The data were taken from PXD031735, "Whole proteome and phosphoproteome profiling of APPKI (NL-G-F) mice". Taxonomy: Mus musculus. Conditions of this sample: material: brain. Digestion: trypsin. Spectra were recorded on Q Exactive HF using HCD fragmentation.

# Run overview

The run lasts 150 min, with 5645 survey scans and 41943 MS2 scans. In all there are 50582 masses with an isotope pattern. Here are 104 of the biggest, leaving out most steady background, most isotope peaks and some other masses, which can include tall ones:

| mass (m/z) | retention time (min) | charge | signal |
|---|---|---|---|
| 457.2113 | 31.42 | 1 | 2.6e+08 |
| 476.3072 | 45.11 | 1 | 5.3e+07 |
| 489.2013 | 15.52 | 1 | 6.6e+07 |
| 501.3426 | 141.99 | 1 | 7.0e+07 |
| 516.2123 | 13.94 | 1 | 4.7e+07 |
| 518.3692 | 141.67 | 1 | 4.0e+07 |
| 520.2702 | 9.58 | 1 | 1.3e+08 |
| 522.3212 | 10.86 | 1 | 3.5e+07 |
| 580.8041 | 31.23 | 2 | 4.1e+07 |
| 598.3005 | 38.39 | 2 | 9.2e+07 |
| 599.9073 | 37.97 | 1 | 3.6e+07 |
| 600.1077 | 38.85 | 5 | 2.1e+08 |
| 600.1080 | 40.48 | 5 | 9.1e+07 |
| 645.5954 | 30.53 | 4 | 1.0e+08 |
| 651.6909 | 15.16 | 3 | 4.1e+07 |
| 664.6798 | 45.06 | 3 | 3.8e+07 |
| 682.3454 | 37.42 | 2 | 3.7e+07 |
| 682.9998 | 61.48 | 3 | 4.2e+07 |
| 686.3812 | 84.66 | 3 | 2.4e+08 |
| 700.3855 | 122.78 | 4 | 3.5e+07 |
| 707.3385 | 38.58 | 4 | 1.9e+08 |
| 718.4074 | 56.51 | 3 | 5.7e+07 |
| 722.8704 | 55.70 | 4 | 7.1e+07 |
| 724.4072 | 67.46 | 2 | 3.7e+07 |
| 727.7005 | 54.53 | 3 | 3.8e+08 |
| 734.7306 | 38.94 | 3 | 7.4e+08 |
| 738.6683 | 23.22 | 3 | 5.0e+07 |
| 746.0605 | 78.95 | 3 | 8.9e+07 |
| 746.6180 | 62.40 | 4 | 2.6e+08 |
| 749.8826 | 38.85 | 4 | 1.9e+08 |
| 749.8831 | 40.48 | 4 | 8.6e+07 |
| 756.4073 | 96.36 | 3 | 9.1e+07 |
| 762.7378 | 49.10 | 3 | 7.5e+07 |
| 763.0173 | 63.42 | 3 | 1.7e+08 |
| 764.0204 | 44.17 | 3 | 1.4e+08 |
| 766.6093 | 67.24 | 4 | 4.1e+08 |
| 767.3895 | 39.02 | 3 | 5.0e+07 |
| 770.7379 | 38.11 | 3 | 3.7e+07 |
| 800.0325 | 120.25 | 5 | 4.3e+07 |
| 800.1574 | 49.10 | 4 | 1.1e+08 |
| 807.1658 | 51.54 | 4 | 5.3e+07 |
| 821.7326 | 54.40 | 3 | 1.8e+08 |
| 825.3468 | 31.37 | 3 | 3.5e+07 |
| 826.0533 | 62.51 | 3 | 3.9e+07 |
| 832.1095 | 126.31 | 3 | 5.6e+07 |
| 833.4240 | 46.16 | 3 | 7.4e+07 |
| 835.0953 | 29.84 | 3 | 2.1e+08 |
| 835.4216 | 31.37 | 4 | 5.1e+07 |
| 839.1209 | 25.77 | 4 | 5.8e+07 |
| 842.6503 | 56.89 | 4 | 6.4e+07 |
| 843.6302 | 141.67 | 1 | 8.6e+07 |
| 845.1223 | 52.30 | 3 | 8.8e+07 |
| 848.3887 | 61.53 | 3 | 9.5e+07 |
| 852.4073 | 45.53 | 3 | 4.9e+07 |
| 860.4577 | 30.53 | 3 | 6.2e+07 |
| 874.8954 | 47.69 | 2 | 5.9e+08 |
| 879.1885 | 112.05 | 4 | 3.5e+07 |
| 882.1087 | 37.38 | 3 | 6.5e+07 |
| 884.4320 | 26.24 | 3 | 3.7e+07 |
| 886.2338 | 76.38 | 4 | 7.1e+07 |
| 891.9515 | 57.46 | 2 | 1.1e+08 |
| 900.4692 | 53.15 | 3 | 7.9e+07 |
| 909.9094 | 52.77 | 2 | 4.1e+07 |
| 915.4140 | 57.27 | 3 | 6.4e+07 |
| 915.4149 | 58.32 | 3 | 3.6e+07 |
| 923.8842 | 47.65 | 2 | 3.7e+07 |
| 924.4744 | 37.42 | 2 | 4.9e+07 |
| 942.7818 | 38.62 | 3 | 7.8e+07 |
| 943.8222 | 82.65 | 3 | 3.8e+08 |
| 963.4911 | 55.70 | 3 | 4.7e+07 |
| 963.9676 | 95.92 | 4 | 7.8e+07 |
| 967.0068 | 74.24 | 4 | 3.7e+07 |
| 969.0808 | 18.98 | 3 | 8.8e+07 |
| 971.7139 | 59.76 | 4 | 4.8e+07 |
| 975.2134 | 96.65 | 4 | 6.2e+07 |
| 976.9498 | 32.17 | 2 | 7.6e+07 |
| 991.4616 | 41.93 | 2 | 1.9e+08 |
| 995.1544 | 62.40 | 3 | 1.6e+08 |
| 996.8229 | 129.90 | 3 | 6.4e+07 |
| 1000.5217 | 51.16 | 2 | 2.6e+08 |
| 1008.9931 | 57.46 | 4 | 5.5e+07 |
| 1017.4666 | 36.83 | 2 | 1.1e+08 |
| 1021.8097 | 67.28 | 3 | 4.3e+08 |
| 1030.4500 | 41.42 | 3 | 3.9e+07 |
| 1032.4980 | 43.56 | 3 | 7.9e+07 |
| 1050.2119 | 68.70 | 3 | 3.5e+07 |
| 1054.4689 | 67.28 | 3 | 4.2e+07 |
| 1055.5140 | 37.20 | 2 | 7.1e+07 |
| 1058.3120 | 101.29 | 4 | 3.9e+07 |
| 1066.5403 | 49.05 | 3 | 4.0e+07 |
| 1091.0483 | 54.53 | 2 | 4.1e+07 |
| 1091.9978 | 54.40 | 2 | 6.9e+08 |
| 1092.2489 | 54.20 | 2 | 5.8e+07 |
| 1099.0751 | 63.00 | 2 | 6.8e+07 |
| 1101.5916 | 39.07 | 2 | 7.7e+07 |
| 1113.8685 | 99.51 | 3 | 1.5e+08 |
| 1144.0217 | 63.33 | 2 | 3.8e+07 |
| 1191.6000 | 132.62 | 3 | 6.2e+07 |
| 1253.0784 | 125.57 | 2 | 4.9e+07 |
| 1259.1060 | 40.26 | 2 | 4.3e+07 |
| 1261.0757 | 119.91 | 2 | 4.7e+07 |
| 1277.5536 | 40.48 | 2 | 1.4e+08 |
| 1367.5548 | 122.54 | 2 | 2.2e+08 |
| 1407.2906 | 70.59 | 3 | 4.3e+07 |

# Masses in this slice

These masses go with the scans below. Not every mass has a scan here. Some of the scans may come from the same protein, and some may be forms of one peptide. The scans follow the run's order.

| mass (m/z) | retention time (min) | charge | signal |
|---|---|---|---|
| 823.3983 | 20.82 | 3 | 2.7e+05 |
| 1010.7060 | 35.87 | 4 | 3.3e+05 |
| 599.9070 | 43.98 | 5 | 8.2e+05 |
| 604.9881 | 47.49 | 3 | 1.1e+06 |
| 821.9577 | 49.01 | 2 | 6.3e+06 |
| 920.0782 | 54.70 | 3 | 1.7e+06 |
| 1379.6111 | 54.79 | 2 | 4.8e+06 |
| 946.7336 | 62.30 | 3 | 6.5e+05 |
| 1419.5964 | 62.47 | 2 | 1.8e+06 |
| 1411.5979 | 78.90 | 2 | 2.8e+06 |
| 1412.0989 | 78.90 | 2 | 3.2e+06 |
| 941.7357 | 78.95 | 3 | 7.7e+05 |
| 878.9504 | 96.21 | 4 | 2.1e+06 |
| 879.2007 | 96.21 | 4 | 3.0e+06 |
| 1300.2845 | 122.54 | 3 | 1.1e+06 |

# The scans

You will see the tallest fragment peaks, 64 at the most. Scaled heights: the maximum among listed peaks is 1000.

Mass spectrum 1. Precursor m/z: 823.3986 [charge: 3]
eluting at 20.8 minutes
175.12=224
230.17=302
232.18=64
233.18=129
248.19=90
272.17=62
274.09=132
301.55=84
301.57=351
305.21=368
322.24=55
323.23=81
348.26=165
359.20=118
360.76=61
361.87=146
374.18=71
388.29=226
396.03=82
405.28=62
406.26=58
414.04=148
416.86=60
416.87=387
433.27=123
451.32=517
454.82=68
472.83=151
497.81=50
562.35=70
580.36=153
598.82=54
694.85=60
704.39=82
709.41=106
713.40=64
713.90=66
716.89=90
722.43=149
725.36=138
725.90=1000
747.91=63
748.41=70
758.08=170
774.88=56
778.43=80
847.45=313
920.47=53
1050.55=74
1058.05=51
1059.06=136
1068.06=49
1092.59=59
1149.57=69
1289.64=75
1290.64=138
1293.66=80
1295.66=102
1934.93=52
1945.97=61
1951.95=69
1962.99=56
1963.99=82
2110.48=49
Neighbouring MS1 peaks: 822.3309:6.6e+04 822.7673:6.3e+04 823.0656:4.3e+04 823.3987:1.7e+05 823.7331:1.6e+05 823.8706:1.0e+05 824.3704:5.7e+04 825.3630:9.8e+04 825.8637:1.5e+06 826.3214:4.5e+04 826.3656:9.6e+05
Putative peptide: [+304.2071]-QK[+304.2071]EES[+79.9663]SQSS[+79.9663]EEK[+304.2071] (35%) / [+304.2071]-QK[+304.2071]EESSQS[+79.9663]S[+79.9663]EEK[+304.2071] (35%) / [+304.2071]-QK[+304.2071]EESS[+79.9663]QSS[+79.9663]EEK[+304.2071] (20%)
Positional isomers that this scan does not fully resolve.
From: Ankyrin-2 (Ank2, Q8C8R3)
Peak assignments for the leading candidate: 451.32 = y1, 305.21 = whole tag, 580.36 = y2, 433.27 = b1, 709.41 = y3, 704.39 = b7-H3PO4^2, 778.43 = y4-H3PO4, 748.41 = b8-H3PO4^2 isotope, 562.35 = y2-H2O, 747.91 = b8-H3PO4^2, 405.28 = a1, 497.81 = b3^2

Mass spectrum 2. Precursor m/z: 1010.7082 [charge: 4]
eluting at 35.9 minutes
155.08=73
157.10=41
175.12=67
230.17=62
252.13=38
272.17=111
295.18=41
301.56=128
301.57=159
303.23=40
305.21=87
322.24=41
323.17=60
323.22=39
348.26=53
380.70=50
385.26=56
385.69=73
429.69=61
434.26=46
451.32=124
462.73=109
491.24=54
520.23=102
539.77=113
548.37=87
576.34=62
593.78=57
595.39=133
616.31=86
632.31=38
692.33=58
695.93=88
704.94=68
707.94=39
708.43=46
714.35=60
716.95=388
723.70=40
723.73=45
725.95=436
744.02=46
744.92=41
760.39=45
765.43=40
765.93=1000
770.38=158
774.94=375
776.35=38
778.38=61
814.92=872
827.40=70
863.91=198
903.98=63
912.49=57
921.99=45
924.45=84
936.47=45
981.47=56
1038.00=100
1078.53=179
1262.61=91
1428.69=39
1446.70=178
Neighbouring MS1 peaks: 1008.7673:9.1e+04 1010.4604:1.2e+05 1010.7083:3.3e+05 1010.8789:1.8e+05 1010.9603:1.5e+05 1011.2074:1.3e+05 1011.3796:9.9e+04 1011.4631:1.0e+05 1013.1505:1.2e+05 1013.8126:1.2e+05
Putative peptide: no peptide assigned

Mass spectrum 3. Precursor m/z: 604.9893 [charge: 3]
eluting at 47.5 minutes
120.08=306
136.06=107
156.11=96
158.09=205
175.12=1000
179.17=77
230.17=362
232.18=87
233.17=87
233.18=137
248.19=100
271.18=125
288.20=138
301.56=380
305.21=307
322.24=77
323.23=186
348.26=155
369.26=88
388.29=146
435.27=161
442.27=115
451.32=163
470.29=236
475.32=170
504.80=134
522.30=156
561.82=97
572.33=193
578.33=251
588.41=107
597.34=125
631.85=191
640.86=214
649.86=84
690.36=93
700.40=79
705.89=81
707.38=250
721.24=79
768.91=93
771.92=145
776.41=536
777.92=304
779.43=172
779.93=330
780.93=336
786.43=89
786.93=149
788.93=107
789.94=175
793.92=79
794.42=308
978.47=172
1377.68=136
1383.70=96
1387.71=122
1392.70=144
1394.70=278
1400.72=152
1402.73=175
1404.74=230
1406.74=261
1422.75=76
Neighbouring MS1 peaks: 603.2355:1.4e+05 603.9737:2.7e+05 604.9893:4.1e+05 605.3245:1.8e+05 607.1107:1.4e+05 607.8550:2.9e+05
Putative peptide: [+304.2071]-K[+304.2071]SDS[+79.9663]NASFLR (98%)
From: Ankyrin-2 (Ank2, Q8C8R3)
Peak assignments: 175.12 = y1, 776.41 = y7-H3PO4, 305.21 = whole tag, 120.08 = imm F, 707.38 = y6, 470.29 = b3^2, 640.86 = b7-H3PO4^2, 158.09 = y1-NH3, 572.33 = precursor-H3PO4^3, 978.47 = y9-H3PO4, 435.27 = y3, 522.30 = y4, 288.20 = y2, 504.80 = b4-H3PO4^2, 597.34 = b6-H3PO4^2, 271.18 = y2-NH3, 561.82 = b5-H3PO4^2, 690.36 = y6-NH3, 369.26 = b1^2

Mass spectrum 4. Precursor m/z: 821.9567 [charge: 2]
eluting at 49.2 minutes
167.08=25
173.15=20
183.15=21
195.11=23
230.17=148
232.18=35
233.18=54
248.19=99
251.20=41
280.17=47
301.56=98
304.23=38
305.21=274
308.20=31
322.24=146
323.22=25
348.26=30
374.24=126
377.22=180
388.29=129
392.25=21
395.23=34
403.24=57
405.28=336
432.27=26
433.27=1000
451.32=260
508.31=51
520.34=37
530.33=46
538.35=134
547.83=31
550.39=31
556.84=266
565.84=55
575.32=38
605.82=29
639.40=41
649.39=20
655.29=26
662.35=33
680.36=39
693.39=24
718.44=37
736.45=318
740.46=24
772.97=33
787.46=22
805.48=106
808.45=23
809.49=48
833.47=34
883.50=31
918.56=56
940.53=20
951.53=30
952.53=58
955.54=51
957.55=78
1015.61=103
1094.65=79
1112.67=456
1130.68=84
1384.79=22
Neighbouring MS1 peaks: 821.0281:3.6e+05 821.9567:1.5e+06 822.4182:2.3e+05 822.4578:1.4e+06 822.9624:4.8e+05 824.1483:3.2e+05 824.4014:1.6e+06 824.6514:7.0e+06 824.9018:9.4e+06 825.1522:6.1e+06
Putative peptide: [+304.2071]-QPPIS[+79.9663]PTSK[+304.2071] (99%)
From: Ankyrin-2 (Ank2, Q8C8R3)
Peak assignments: 433.27 = b1, 1112.67 = y8-H3PO4, 405.28 = a1, 736.45 = y4, 305.21 = whole tag, 556.84 = y8-H3PO4^2, 451.32 = y1, 538.35 = y2, 805.48 = y5-H3PO4, 1015.61 = y7-H3PO4, 403.24 = y5-H3PO4^2, 918.56 = y6-H3PO4, 508.31 = y7-H3PO4^2, 809.49 = b5-H3PO4, 530.33 = b2, 639.40 = y3, 520.34 = y2-H2O, 718.44 = y4-H2O, 772.97 = precursor-H3PO4^2, 308.20 = int PPI, 605.82 = y8^2, 740.46 = b4, 195.11 = int PP

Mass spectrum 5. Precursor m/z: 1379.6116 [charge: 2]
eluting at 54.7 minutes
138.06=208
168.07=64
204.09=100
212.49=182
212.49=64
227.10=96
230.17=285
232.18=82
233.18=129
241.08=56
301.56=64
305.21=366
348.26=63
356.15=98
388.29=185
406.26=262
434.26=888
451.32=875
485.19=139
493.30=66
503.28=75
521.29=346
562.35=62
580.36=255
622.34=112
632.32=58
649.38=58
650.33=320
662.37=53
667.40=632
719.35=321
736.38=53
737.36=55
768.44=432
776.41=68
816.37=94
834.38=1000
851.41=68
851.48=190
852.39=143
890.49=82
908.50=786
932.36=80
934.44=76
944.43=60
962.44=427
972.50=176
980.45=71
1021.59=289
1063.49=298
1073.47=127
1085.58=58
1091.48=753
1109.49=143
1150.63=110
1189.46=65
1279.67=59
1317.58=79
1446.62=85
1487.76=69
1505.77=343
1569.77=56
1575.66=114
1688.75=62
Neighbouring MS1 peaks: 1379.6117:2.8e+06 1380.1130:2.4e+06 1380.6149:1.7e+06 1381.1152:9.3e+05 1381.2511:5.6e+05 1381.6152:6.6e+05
Putative peptide: [+304.2071]-ESES[+79.9663]DQEPEEEIGM[+15.9949]TSEK[+304.2071] (99%)
From: Ankyrin-2 (Ank2, Q8C8R3)
Peak assignments: 834.38 = b5-H3PO4, 434.26 = b1, 451.32 = y1, 908.50 = y6-CH4SO, 1091.48 = b7-H3PO4, 667.40 = y3, 768.44 = y4, 962.44 = b6-H3PO4, 305.21 = whole tag, 521.29 = b2, 1505.77 = y11-CH4SO, 719.35 = b4-H3PO4, 650.33 = b3, 1021.59 = y7-CH4SO, 406.26 = a1, 580.36 = y2, 851.48 = y5-CH4SO, 972.50 = y6, 485.19 = int EPEE, 1575.66 = b11-H3PO4, 622.34 = a3, 1150.63 = y8-CH4SO, 356.15 = int EPE, 227.10 = int EP, 1446.62 = b10-H3PO4, 932.36 = b5, 1317.58 = b9-H3PO4, 503.28 = b2-H2O, 493.30 = a2, 1189.46 = b7, 1688.75 = b12-H3PO4, 562.35 = y2-H2O, 1279.67 = y9-CH4SO, 632.32 = b3-H2O, 649.38 = y3-H2O, 1085.58 = y7, 1569.77 = y11

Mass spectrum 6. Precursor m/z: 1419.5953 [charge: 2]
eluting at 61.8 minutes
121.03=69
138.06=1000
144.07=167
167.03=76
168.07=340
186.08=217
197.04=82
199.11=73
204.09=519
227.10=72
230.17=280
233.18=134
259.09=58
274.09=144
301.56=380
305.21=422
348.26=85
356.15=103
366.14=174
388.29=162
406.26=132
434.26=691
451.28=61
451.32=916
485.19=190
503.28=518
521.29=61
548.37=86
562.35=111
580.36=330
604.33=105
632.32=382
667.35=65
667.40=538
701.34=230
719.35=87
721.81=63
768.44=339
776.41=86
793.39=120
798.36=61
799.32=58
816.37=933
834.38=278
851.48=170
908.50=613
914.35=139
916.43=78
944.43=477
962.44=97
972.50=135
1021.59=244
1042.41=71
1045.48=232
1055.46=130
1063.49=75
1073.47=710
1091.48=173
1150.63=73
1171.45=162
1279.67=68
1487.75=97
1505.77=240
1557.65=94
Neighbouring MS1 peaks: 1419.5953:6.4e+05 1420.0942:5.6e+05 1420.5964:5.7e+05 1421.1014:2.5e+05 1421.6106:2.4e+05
Against scan 5, the neutral mass is about 79.97 Da heavier. Shared peaks include that scan's b1, y1, y2, y3, y4 and y6.
Putative peptide: [+304.2071]-ES[+79.9663]ES[+79.9663]DQEPEEEIGM[+15.9949]TSEK[+304.2071] (65%) / [+304.2071]-ES[+79.9663]ESDQEPEEEIGM[+15.9949]T[+79.9663]SEK[+304.2071] (25%) / [+304.2071]-ESES[+79.9663]DQEPEEEIGM[+15.9949]T[+79.9663]SEK[+304.2071] (10%)
Positional isomers that this scan does not fully resolve.
From: Ankyrin-2 (Ank2, Q8C8R3)
Peak assignments for the leading candidate: 451.32 = y1, 434.26 = b1, 908.50 = y6-CH4SO, 667.40 = y3, 503.28 = b2-H3PO4, 305.21 = whole tag, 632.32 = b3-H3PO4, 768.44 = y4, 580.36 = y2, 1021.59 = y7-CH4SO, 1505.77 = y11-CH4SO, 485.19 = int EPEE, 851.48 = y5-CH4SO, 1171.45 = b7-H3PO4, 914.35 = b5-H3PO4, 972.50 = y6, 406.26 = a1, 562.35 = y2-H2O, 356.15 = int EPE, 962.44 = y14-H2O^2, 1150.63 = y8-CH4SO, 1042.41 = b6-H3PO4, 1279.67 = y9-CH4SO, 799.32 = b4-H3PO4

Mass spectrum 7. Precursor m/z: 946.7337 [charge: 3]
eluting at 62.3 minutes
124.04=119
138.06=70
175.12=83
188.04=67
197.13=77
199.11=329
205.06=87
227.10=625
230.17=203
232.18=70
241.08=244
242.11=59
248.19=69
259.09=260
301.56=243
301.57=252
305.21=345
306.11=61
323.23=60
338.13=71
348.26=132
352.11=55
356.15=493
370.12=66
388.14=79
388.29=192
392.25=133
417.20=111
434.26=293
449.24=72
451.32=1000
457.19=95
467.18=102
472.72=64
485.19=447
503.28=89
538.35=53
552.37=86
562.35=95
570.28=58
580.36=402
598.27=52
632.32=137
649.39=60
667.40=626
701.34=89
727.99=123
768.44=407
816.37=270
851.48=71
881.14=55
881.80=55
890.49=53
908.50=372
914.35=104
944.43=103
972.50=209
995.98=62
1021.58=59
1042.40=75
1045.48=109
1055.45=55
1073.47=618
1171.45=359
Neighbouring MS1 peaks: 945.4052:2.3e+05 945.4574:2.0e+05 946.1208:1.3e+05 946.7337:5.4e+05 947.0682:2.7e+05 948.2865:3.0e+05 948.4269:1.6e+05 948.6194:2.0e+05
Relative to scan 5, this peptide measures about 79.97 Da heavier. Recurring here: that scan's b1, y1, y2, y3, y4 and y6.
Putative peptide: [+304.2071]-ES[+79.9663]ES[+79.9663]DQEPEEEIGM[+15.9949]TSEK[+304.2071] (99%)
From: Ankyrin-2 (Ank2, Q8C8R3)
Peak assignments: 451.32 = y1, 667.40 = y3, 356.15 = int EPE, 485.19 = int EPEE, 768.44 = y4, 580.36 = y2, 908.50 = y6-CH4SO, 1171.45 = b7-H3PO4, 305.21 = whole tag, 434.26 = b1, 972.50 = y6, 632.32 = b3-H3PO4, 914.35 = b5-H3PO4, 562.35 = y2-H2O, 503.28 = b2-H3PO4, 388.14 = int EEE, 1042.40 = b6-H3PO4, 449.24 = y5-H2O^2, 851.48 = y5-CH4SO, 338.13 = int EPE-H2O, 370.12 = int EEE-H2O, 306.11 = int GM[+15.9949]T, 649.39 = y3-H2O, 1021.58 = y7-CH4SO, 598.27 = int PEEEI

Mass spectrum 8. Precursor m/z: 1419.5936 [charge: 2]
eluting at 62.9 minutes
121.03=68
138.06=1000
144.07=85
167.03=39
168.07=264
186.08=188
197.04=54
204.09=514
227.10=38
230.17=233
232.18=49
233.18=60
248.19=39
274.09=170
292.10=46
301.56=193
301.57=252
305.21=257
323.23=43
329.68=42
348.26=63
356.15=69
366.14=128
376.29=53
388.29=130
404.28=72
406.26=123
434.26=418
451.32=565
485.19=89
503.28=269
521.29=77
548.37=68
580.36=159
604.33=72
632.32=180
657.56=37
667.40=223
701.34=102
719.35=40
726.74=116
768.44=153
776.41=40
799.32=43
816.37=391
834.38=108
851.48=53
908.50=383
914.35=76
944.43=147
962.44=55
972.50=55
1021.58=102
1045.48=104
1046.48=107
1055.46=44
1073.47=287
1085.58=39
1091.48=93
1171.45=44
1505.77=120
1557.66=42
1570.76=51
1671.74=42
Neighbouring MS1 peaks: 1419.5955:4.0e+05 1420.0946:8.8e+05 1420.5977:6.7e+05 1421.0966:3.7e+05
Putative peptide: [+304.2071]-ES[+79.9663]ESDQEPEEEIGM[+15.9949]T[+79.9663]SEK[+304.2071] (35%) / [+304.2071]-ESES[+79.9663]DQEPEEEIGM[+15.9949]T[+79.9663]SEK[+304.2071] (35%) / [+304.2071]-ES[+79.9663]ES[+79.9663]DQEPEEEIGM[+15.9949]TSEK[+304.2071] (25%)
Positional isomers that this scan does not fully resolve.
From: Ankyrin-2 (Ank2, Q8C8R3)
Peak assignments for the leading candidate: 451.32 = y1, 434.26 = b1, 816.37 = y11-H2O^2, 503.28 = b2-H3PO4, 305.21 = whole tag, 667.40 = y3, 632.32 = b3-H3PO4, 580.36 = y2, 406.26 = a1, 834.38 = b5-H3PO4, 1091.48 = b7-H3PO4, 485.19 = int EPEE, 914.35 = b5-H2O, 356.15 = int EPE, 962.44 = b6-H3PO4, 1171.45 = b7-H2O, 799.32 = b4-H2O, 719.35 = b4-H3PO4

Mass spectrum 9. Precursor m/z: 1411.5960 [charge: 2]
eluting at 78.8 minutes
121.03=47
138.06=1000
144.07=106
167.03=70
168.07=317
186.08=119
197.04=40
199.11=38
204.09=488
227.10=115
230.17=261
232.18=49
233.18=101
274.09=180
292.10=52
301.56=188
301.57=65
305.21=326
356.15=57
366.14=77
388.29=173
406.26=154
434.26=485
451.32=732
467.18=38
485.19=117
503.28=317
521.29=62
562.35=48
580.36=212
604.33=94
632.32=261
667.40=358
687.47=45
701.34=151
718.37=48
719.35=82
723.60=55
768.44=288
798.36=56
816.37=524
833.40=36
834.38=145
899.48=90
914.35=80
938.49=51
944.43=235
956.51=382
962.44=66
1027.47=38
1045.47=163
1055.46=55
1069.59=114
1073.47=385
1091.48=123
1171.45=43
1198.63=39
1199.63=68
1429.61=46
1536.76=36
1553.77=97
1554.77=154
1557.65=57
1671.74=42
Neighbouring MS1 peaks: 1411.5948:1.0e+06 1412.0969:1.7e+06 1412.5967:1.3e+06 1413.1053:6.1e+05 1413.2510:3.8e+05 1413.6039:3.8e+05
Compared with scan 7, the neutral mass is about 16.00 Da lighter. Recurring here: that scan's b1, y1, y2, y3 and y4. Shifted by that mass: that scan's y6 to 956.51.
Putative peptide: [+304.2071]-ES[+79.9663]ES[+79.9663]DQEPEEEIGMTSEK[+304.2071] (99%)
From: Ankyrin-2 (Ank2, Q8C8R3)
Peak assignments: 451.32 = y1, 434.26 = b1, 956.51 = y6, 667.40 = y3, 305.21 = whole tag, 503.28 = b2-H3PO4, 768.44 = y4, 632.32 = b3-H3PO4, 580.36 = y2, 1554.77 = y11 isotope, 406.26 = a1, 485.19 = int EPEE, 1069.59 = y7, 1553.77 = y11, 899.48 = y5, 914.35 = b5-H3PO4, 356.15 = int EPE, 938.49 = y6-H2O, 562.35 = y2-H2O, 1171.45 = b7-H3PO4, 1198.63 = y8, 833.40 = y12-NH3^2

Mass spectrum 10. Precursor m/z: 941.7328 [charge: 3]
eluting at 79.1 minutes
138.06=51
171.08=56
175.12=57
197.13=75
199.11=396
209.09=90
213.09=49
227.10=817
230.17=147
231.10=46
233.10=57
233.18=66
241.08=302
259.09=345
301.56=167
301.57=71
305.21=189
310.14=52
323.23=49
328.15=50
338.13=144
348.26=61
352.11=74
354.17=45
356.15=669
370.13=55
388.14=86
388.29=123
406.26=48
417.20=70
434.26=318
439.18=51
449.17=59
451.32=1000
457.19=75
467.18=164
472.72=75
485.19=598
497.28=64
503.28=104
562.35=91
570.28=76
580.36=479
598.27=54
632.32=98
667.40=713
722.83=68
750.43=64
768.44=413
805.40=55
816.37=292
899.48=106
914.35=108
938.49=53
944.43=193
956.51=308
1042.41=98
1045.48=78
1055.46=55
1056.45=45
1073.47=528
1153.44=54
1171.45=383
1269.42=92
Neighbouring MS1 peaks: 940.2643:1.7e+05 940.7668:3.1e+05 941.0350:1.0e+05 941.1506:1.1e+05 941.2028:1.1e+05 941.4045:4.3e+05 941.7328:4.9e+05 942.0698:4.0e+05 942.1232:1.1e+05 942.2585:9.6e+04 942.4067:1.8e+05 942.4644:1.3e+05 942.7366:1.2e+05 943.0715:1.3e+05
Putative peptide: [+304.2071]-ES[+79.9663]ES[+79.9663]DQEPEEEIGMTSEK[+304.2071] isolated at M+1 (99%)
From: Ankyrin-2 (Ank2, Q8C8R3)
Peak assignments: 451.32 = y1, 667.40 = y3, 356.15 = int EPE, 485.19 = int EPEE, 580.36 = y2, 768.44 = y4, 1171.45 = b7-H3PO4, 434.26 = b1, 956.51 = y6, 305.21 = whole tag, 338.13 = int EPE-H2O, 914.35 = b5-H3PO4, 899.48 = y5, 503.28 = b2-H3PO4, 632.32 = b3-H3PO4, 1042.41 = b6-H3PO4, 1269.42 = b7, 562.35 = y2-H2O, 388.14 = int EEE, 750.43 = y4-H2O, 449.17 = int MTSE, 370.13 = int EEE-H2O, 598.27 = int PEEEI, 938.49 = y6-H2O, 406.26 = a1

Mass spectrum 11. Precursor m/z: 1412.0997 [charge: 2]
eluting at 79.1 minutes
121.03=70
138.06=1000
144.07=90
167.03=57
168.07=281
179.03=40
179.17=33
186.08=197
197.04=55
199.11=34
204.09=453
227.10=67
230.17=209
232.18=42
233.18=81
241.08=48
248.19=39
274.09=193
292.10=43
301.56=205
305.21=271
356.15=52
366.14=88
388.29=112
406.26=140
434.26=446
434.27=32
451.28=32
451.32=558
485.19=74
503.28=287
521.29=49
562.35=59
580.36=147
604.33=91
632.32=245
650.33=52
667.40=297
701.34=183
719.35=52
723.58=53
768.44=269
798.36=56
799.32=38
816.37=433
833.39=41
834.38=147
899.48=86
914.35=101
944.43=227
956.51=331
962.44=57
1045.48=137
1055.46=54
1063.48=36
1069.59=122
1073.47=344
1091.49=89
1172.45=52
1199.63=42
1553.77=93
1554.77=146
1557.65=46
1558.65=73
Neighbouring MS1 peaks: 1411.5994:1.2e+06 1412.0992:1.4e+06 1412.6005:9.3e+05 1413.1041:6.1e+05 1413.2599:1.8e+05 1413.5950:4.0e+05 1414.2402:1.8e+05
Putative peptide: [+304.2071]-ES[+79.9663]ES[+79.9663]DQEPEEEIGMTSEK[+304.2071] isolated at M+1 (90%)
From: Ankyrin-2 (Ank2, Q8C8R3)
Peak assignments: 451.32 = y1, 434.26 = b1, 956.51 = y6, 667.40 = y3, 503.28 = b2-H3PO4, 305.21 = whole tag, 768.44 = y4, 632.32 = b3-H3PO4, 580.36 = y2, 1554.77 = y11 isotope, 406.26 = a1, 1069.59 = y7, 914.35 = b5-H3PO4, 1553.77 = y11, 899.48 = y5, 485.19 = int EPEE, 562.35 = y2-H2O, 356.15 = int EPE, 833.39 = y12-NH3^2, 799.32 = b4-H3PO4

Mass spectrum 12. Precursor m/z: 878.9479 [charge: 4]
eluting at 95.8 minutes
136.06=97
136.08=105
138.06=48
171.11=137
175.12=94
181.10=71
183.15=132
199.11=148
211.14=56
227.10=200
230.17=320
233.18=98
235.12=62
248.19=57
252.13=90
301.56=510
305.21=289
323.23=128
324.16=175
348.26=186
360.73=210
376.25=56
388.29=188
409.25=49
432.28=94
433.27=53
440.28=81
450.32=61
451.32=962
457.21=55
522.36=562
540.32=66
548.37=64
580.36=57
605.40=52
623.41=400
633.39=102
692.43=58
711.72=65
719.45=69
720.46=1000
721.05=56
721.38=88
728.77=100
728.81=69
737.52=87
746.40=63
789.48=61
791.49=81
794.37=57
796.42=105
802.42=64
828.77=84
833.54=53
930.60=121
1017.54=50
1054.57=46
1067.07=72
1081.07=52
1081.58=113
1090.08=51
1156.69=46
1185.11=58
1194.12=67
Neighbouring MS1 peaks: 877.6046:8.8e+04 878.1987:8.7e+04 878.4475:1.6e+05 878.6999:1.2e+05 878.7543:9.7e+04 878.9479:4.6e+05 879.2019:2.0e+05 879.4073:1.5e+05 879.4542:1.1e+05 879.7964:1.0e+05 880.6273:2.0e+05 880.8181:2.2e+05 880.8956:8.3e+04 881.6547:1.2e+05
Putative peptide: [+304.2071]-K[+304.2071]GS[+79.9663]SEES[+79.9663]VDEDRGLVPEPLPTAK[+304.2071] (85%) / [+304.2071]-K[+304.2071]GS[+79.9663]S[+79.9663]EESVDEDRGLVPEPLPTAK[+304.2071] (10%) / [+304.2071]-K[+304.2071]GSS[+79.9663]EES[+79.9663]VDEDRGLVPEPLPTAK[+304.2071] (5%)
Positional isomers that this scan does not fully resolve.
From: Ankyrin-2 (Ank2, Q8C8R3)
Peak assignments for the leading candidate: 720.46 = y4, 451.32 = y1, 522.36 = y2, 623.41 = y3, 305.21 = whole tag, 360.73 = y4^2, 227.10 = int PE, 324.16 = int PEP, 199.11 = int PT, 171.11 = int GL, 183.15 = int PL-CO, 930.60 = y6, 432.28 = b3-H3PO4^2, 737.52 = b1, 791.49 = y12^2, 181.10 = int PT-H2O, 728.81 = b7-NH3^2, 540.32 = b5-H3PO4^2, 211.14 = int PL, 833.54 = y5, 605.40 = y3-H2O, 409.25 = int PLPT, 1156.69 = y8

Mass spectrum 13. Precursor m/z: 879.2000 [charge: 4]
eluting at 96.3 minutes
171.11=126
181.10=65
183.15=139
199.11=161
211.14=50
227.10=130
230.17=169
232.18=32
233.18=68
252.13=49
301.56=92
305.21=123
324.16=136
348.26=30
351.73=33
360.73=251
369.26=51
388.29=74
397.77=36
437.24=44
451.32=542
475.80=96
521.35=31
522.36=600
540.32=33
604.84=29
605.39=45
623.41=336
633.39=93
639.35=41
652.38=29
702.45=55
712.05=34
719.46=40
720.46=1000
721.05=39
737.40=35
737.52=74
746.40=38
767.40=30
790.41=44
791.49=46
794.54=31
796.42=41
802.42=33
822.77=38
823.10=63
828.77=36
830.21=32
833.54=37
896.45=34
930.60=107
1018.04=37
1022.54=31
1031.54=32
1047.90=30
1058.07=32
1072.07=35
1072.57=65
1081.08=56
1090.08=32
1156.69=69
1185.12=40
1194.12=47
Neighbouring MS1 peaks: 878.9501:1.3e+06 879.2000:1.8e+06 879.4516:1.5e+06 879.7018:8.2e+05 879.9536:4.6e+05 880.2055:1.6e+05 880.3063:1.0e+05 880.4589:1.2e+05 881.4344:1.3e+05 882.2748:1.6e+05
Putative peptide: [+304.2071]-K[+304.2071]GS[+79.9663]SEES[+79.9663]VDEDRGLVPEPLPTAK[+304.2071] isolated at M+1 (50%) / [+304.2071]-K[+304.2071]GSS[+79.9663]EES[+79.9663]VDEDRGLVPEPLPTAK[+304.2071] isolated at M+1 (45%)
Positional isomers that this scan does not fully resolve.
From: Ankyrin-2 (Ank2, Q8C8R3)
Peak assignments for the leading candidate: 720.46 = y4, 522.36 = y2, 451.32 = y1, 623.41 = y3, 360.73 = y4^2, 199.11 = int PT, 183.15 = int PL-CO, 324.16 = int PEP, 227.10 = int PE, 171.11 = int GL, 305.21 = whole tag, 930.60 = y6, 475.80 = b4-H3PO4^2, 737.52 = b1, 1156.69 = y8, 181.10 = int PT-H2O, 702.45 = y4-H2O, 369.26 = b1^2, 211.14 = int PL, 791.49 = y12^2, 605.39 = y3-H2O, 437.24 = int PEPL, 833.54 = y5, 397.77 = b2^2, 351.73 = y4-H2O^2, 540.32 = b5-H3PO4^2, 1031.54 = b4-NH3, 794.54 = b2, 604.84 = b6-H3PO4^2

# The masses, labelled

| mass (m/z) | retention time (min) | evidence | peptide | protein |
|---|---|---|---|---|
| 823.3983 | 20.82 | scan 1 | [+304.2071]-QK[+304.2071]EES[+79.9663]SQSS[+79.9663]EEK[+304.2071] (site uncertain) | Ank2 |
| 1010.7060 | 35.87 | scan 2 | unlabelled | - |
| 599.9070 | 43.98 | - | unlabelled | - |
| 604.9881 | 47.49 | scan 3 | [+304.2071]-K[+304.2071]SDS[+79.9663]NASFLR | Ank2 |
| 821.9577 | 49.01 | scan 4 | [+304.2071]-QPPIS[+79.9663]PTSK[+304.2071] | Ank2 |
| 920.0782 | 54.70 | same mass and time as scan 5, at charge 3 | [+304.2071]-ESES[+79.9663]DQEPEEEIGM[+15.9949]TSEK[+304.2071] | Ank2 |
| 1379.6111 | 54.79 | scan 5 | [+304.2071]-ESES[+79.9663]DQEPEEEIGM[+15.9949]TSEK[+304.2071] | Ank2 |
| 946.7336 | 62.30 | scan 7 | [+304.2071]-ES[+79.9663]ES[+79.9663]DQEPEEEIGM[+15.9949]TSEK[+304.2071] | Ank2 |
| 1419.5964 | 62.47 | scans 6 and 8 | [+304.2071]-ES[+79.9663]ES[+79.9663]DQEPEEEIGM[+15.9949]TSEK[+304.2071] (site uncertain) | Ank2 |
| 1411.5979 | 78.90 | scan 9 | [+304.2071]-ES[+79.9663]ES[+79.9663]DQEPEEEIGMTSEK[+304.2071] | Ank2 |
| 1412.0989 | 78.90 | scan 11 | [+304.2071]-ES[+79.9663]ES[+79.9663]DQEPEEEIGMTSEK[+304.2071] isolated at M+1 | Ank2 |
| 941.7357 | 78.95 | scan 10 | [+304.2071]-ES[+79.9663]ES[+79.9663]DQEPEEEIGMTSEK[+304.2071] isolated at M+1 | Ank2 |
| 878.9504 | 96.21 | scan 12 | [+304.2071]-K[+304.2071]GS[+79.9663]SEES[+79.9663]VDEDRGLVPEPLPTAK[+304.2071] (site uncertain) | Ank2 |
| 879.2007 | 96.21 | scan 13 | [+304.2071]-K[+304.2071]GS[+79.9663]SEES[+79.9663]VDEDRGLVPEPLPTAK[+304.2071] isolated at M+1 (site uncertain) | Ank2 |
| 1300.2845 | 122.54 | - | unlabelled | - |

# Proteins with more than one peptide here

- Scans 1, 3, 4, 5, 6, 7, 8, 9, 10, 11, 12 and 13: 5 peptides of Ankyrin-2 (Ank2, Q8C8R3). These scans cover residues 28-37, 1425-1442, 1681-1692, 1697-1719 and 1932-1940 of its 3898 residues.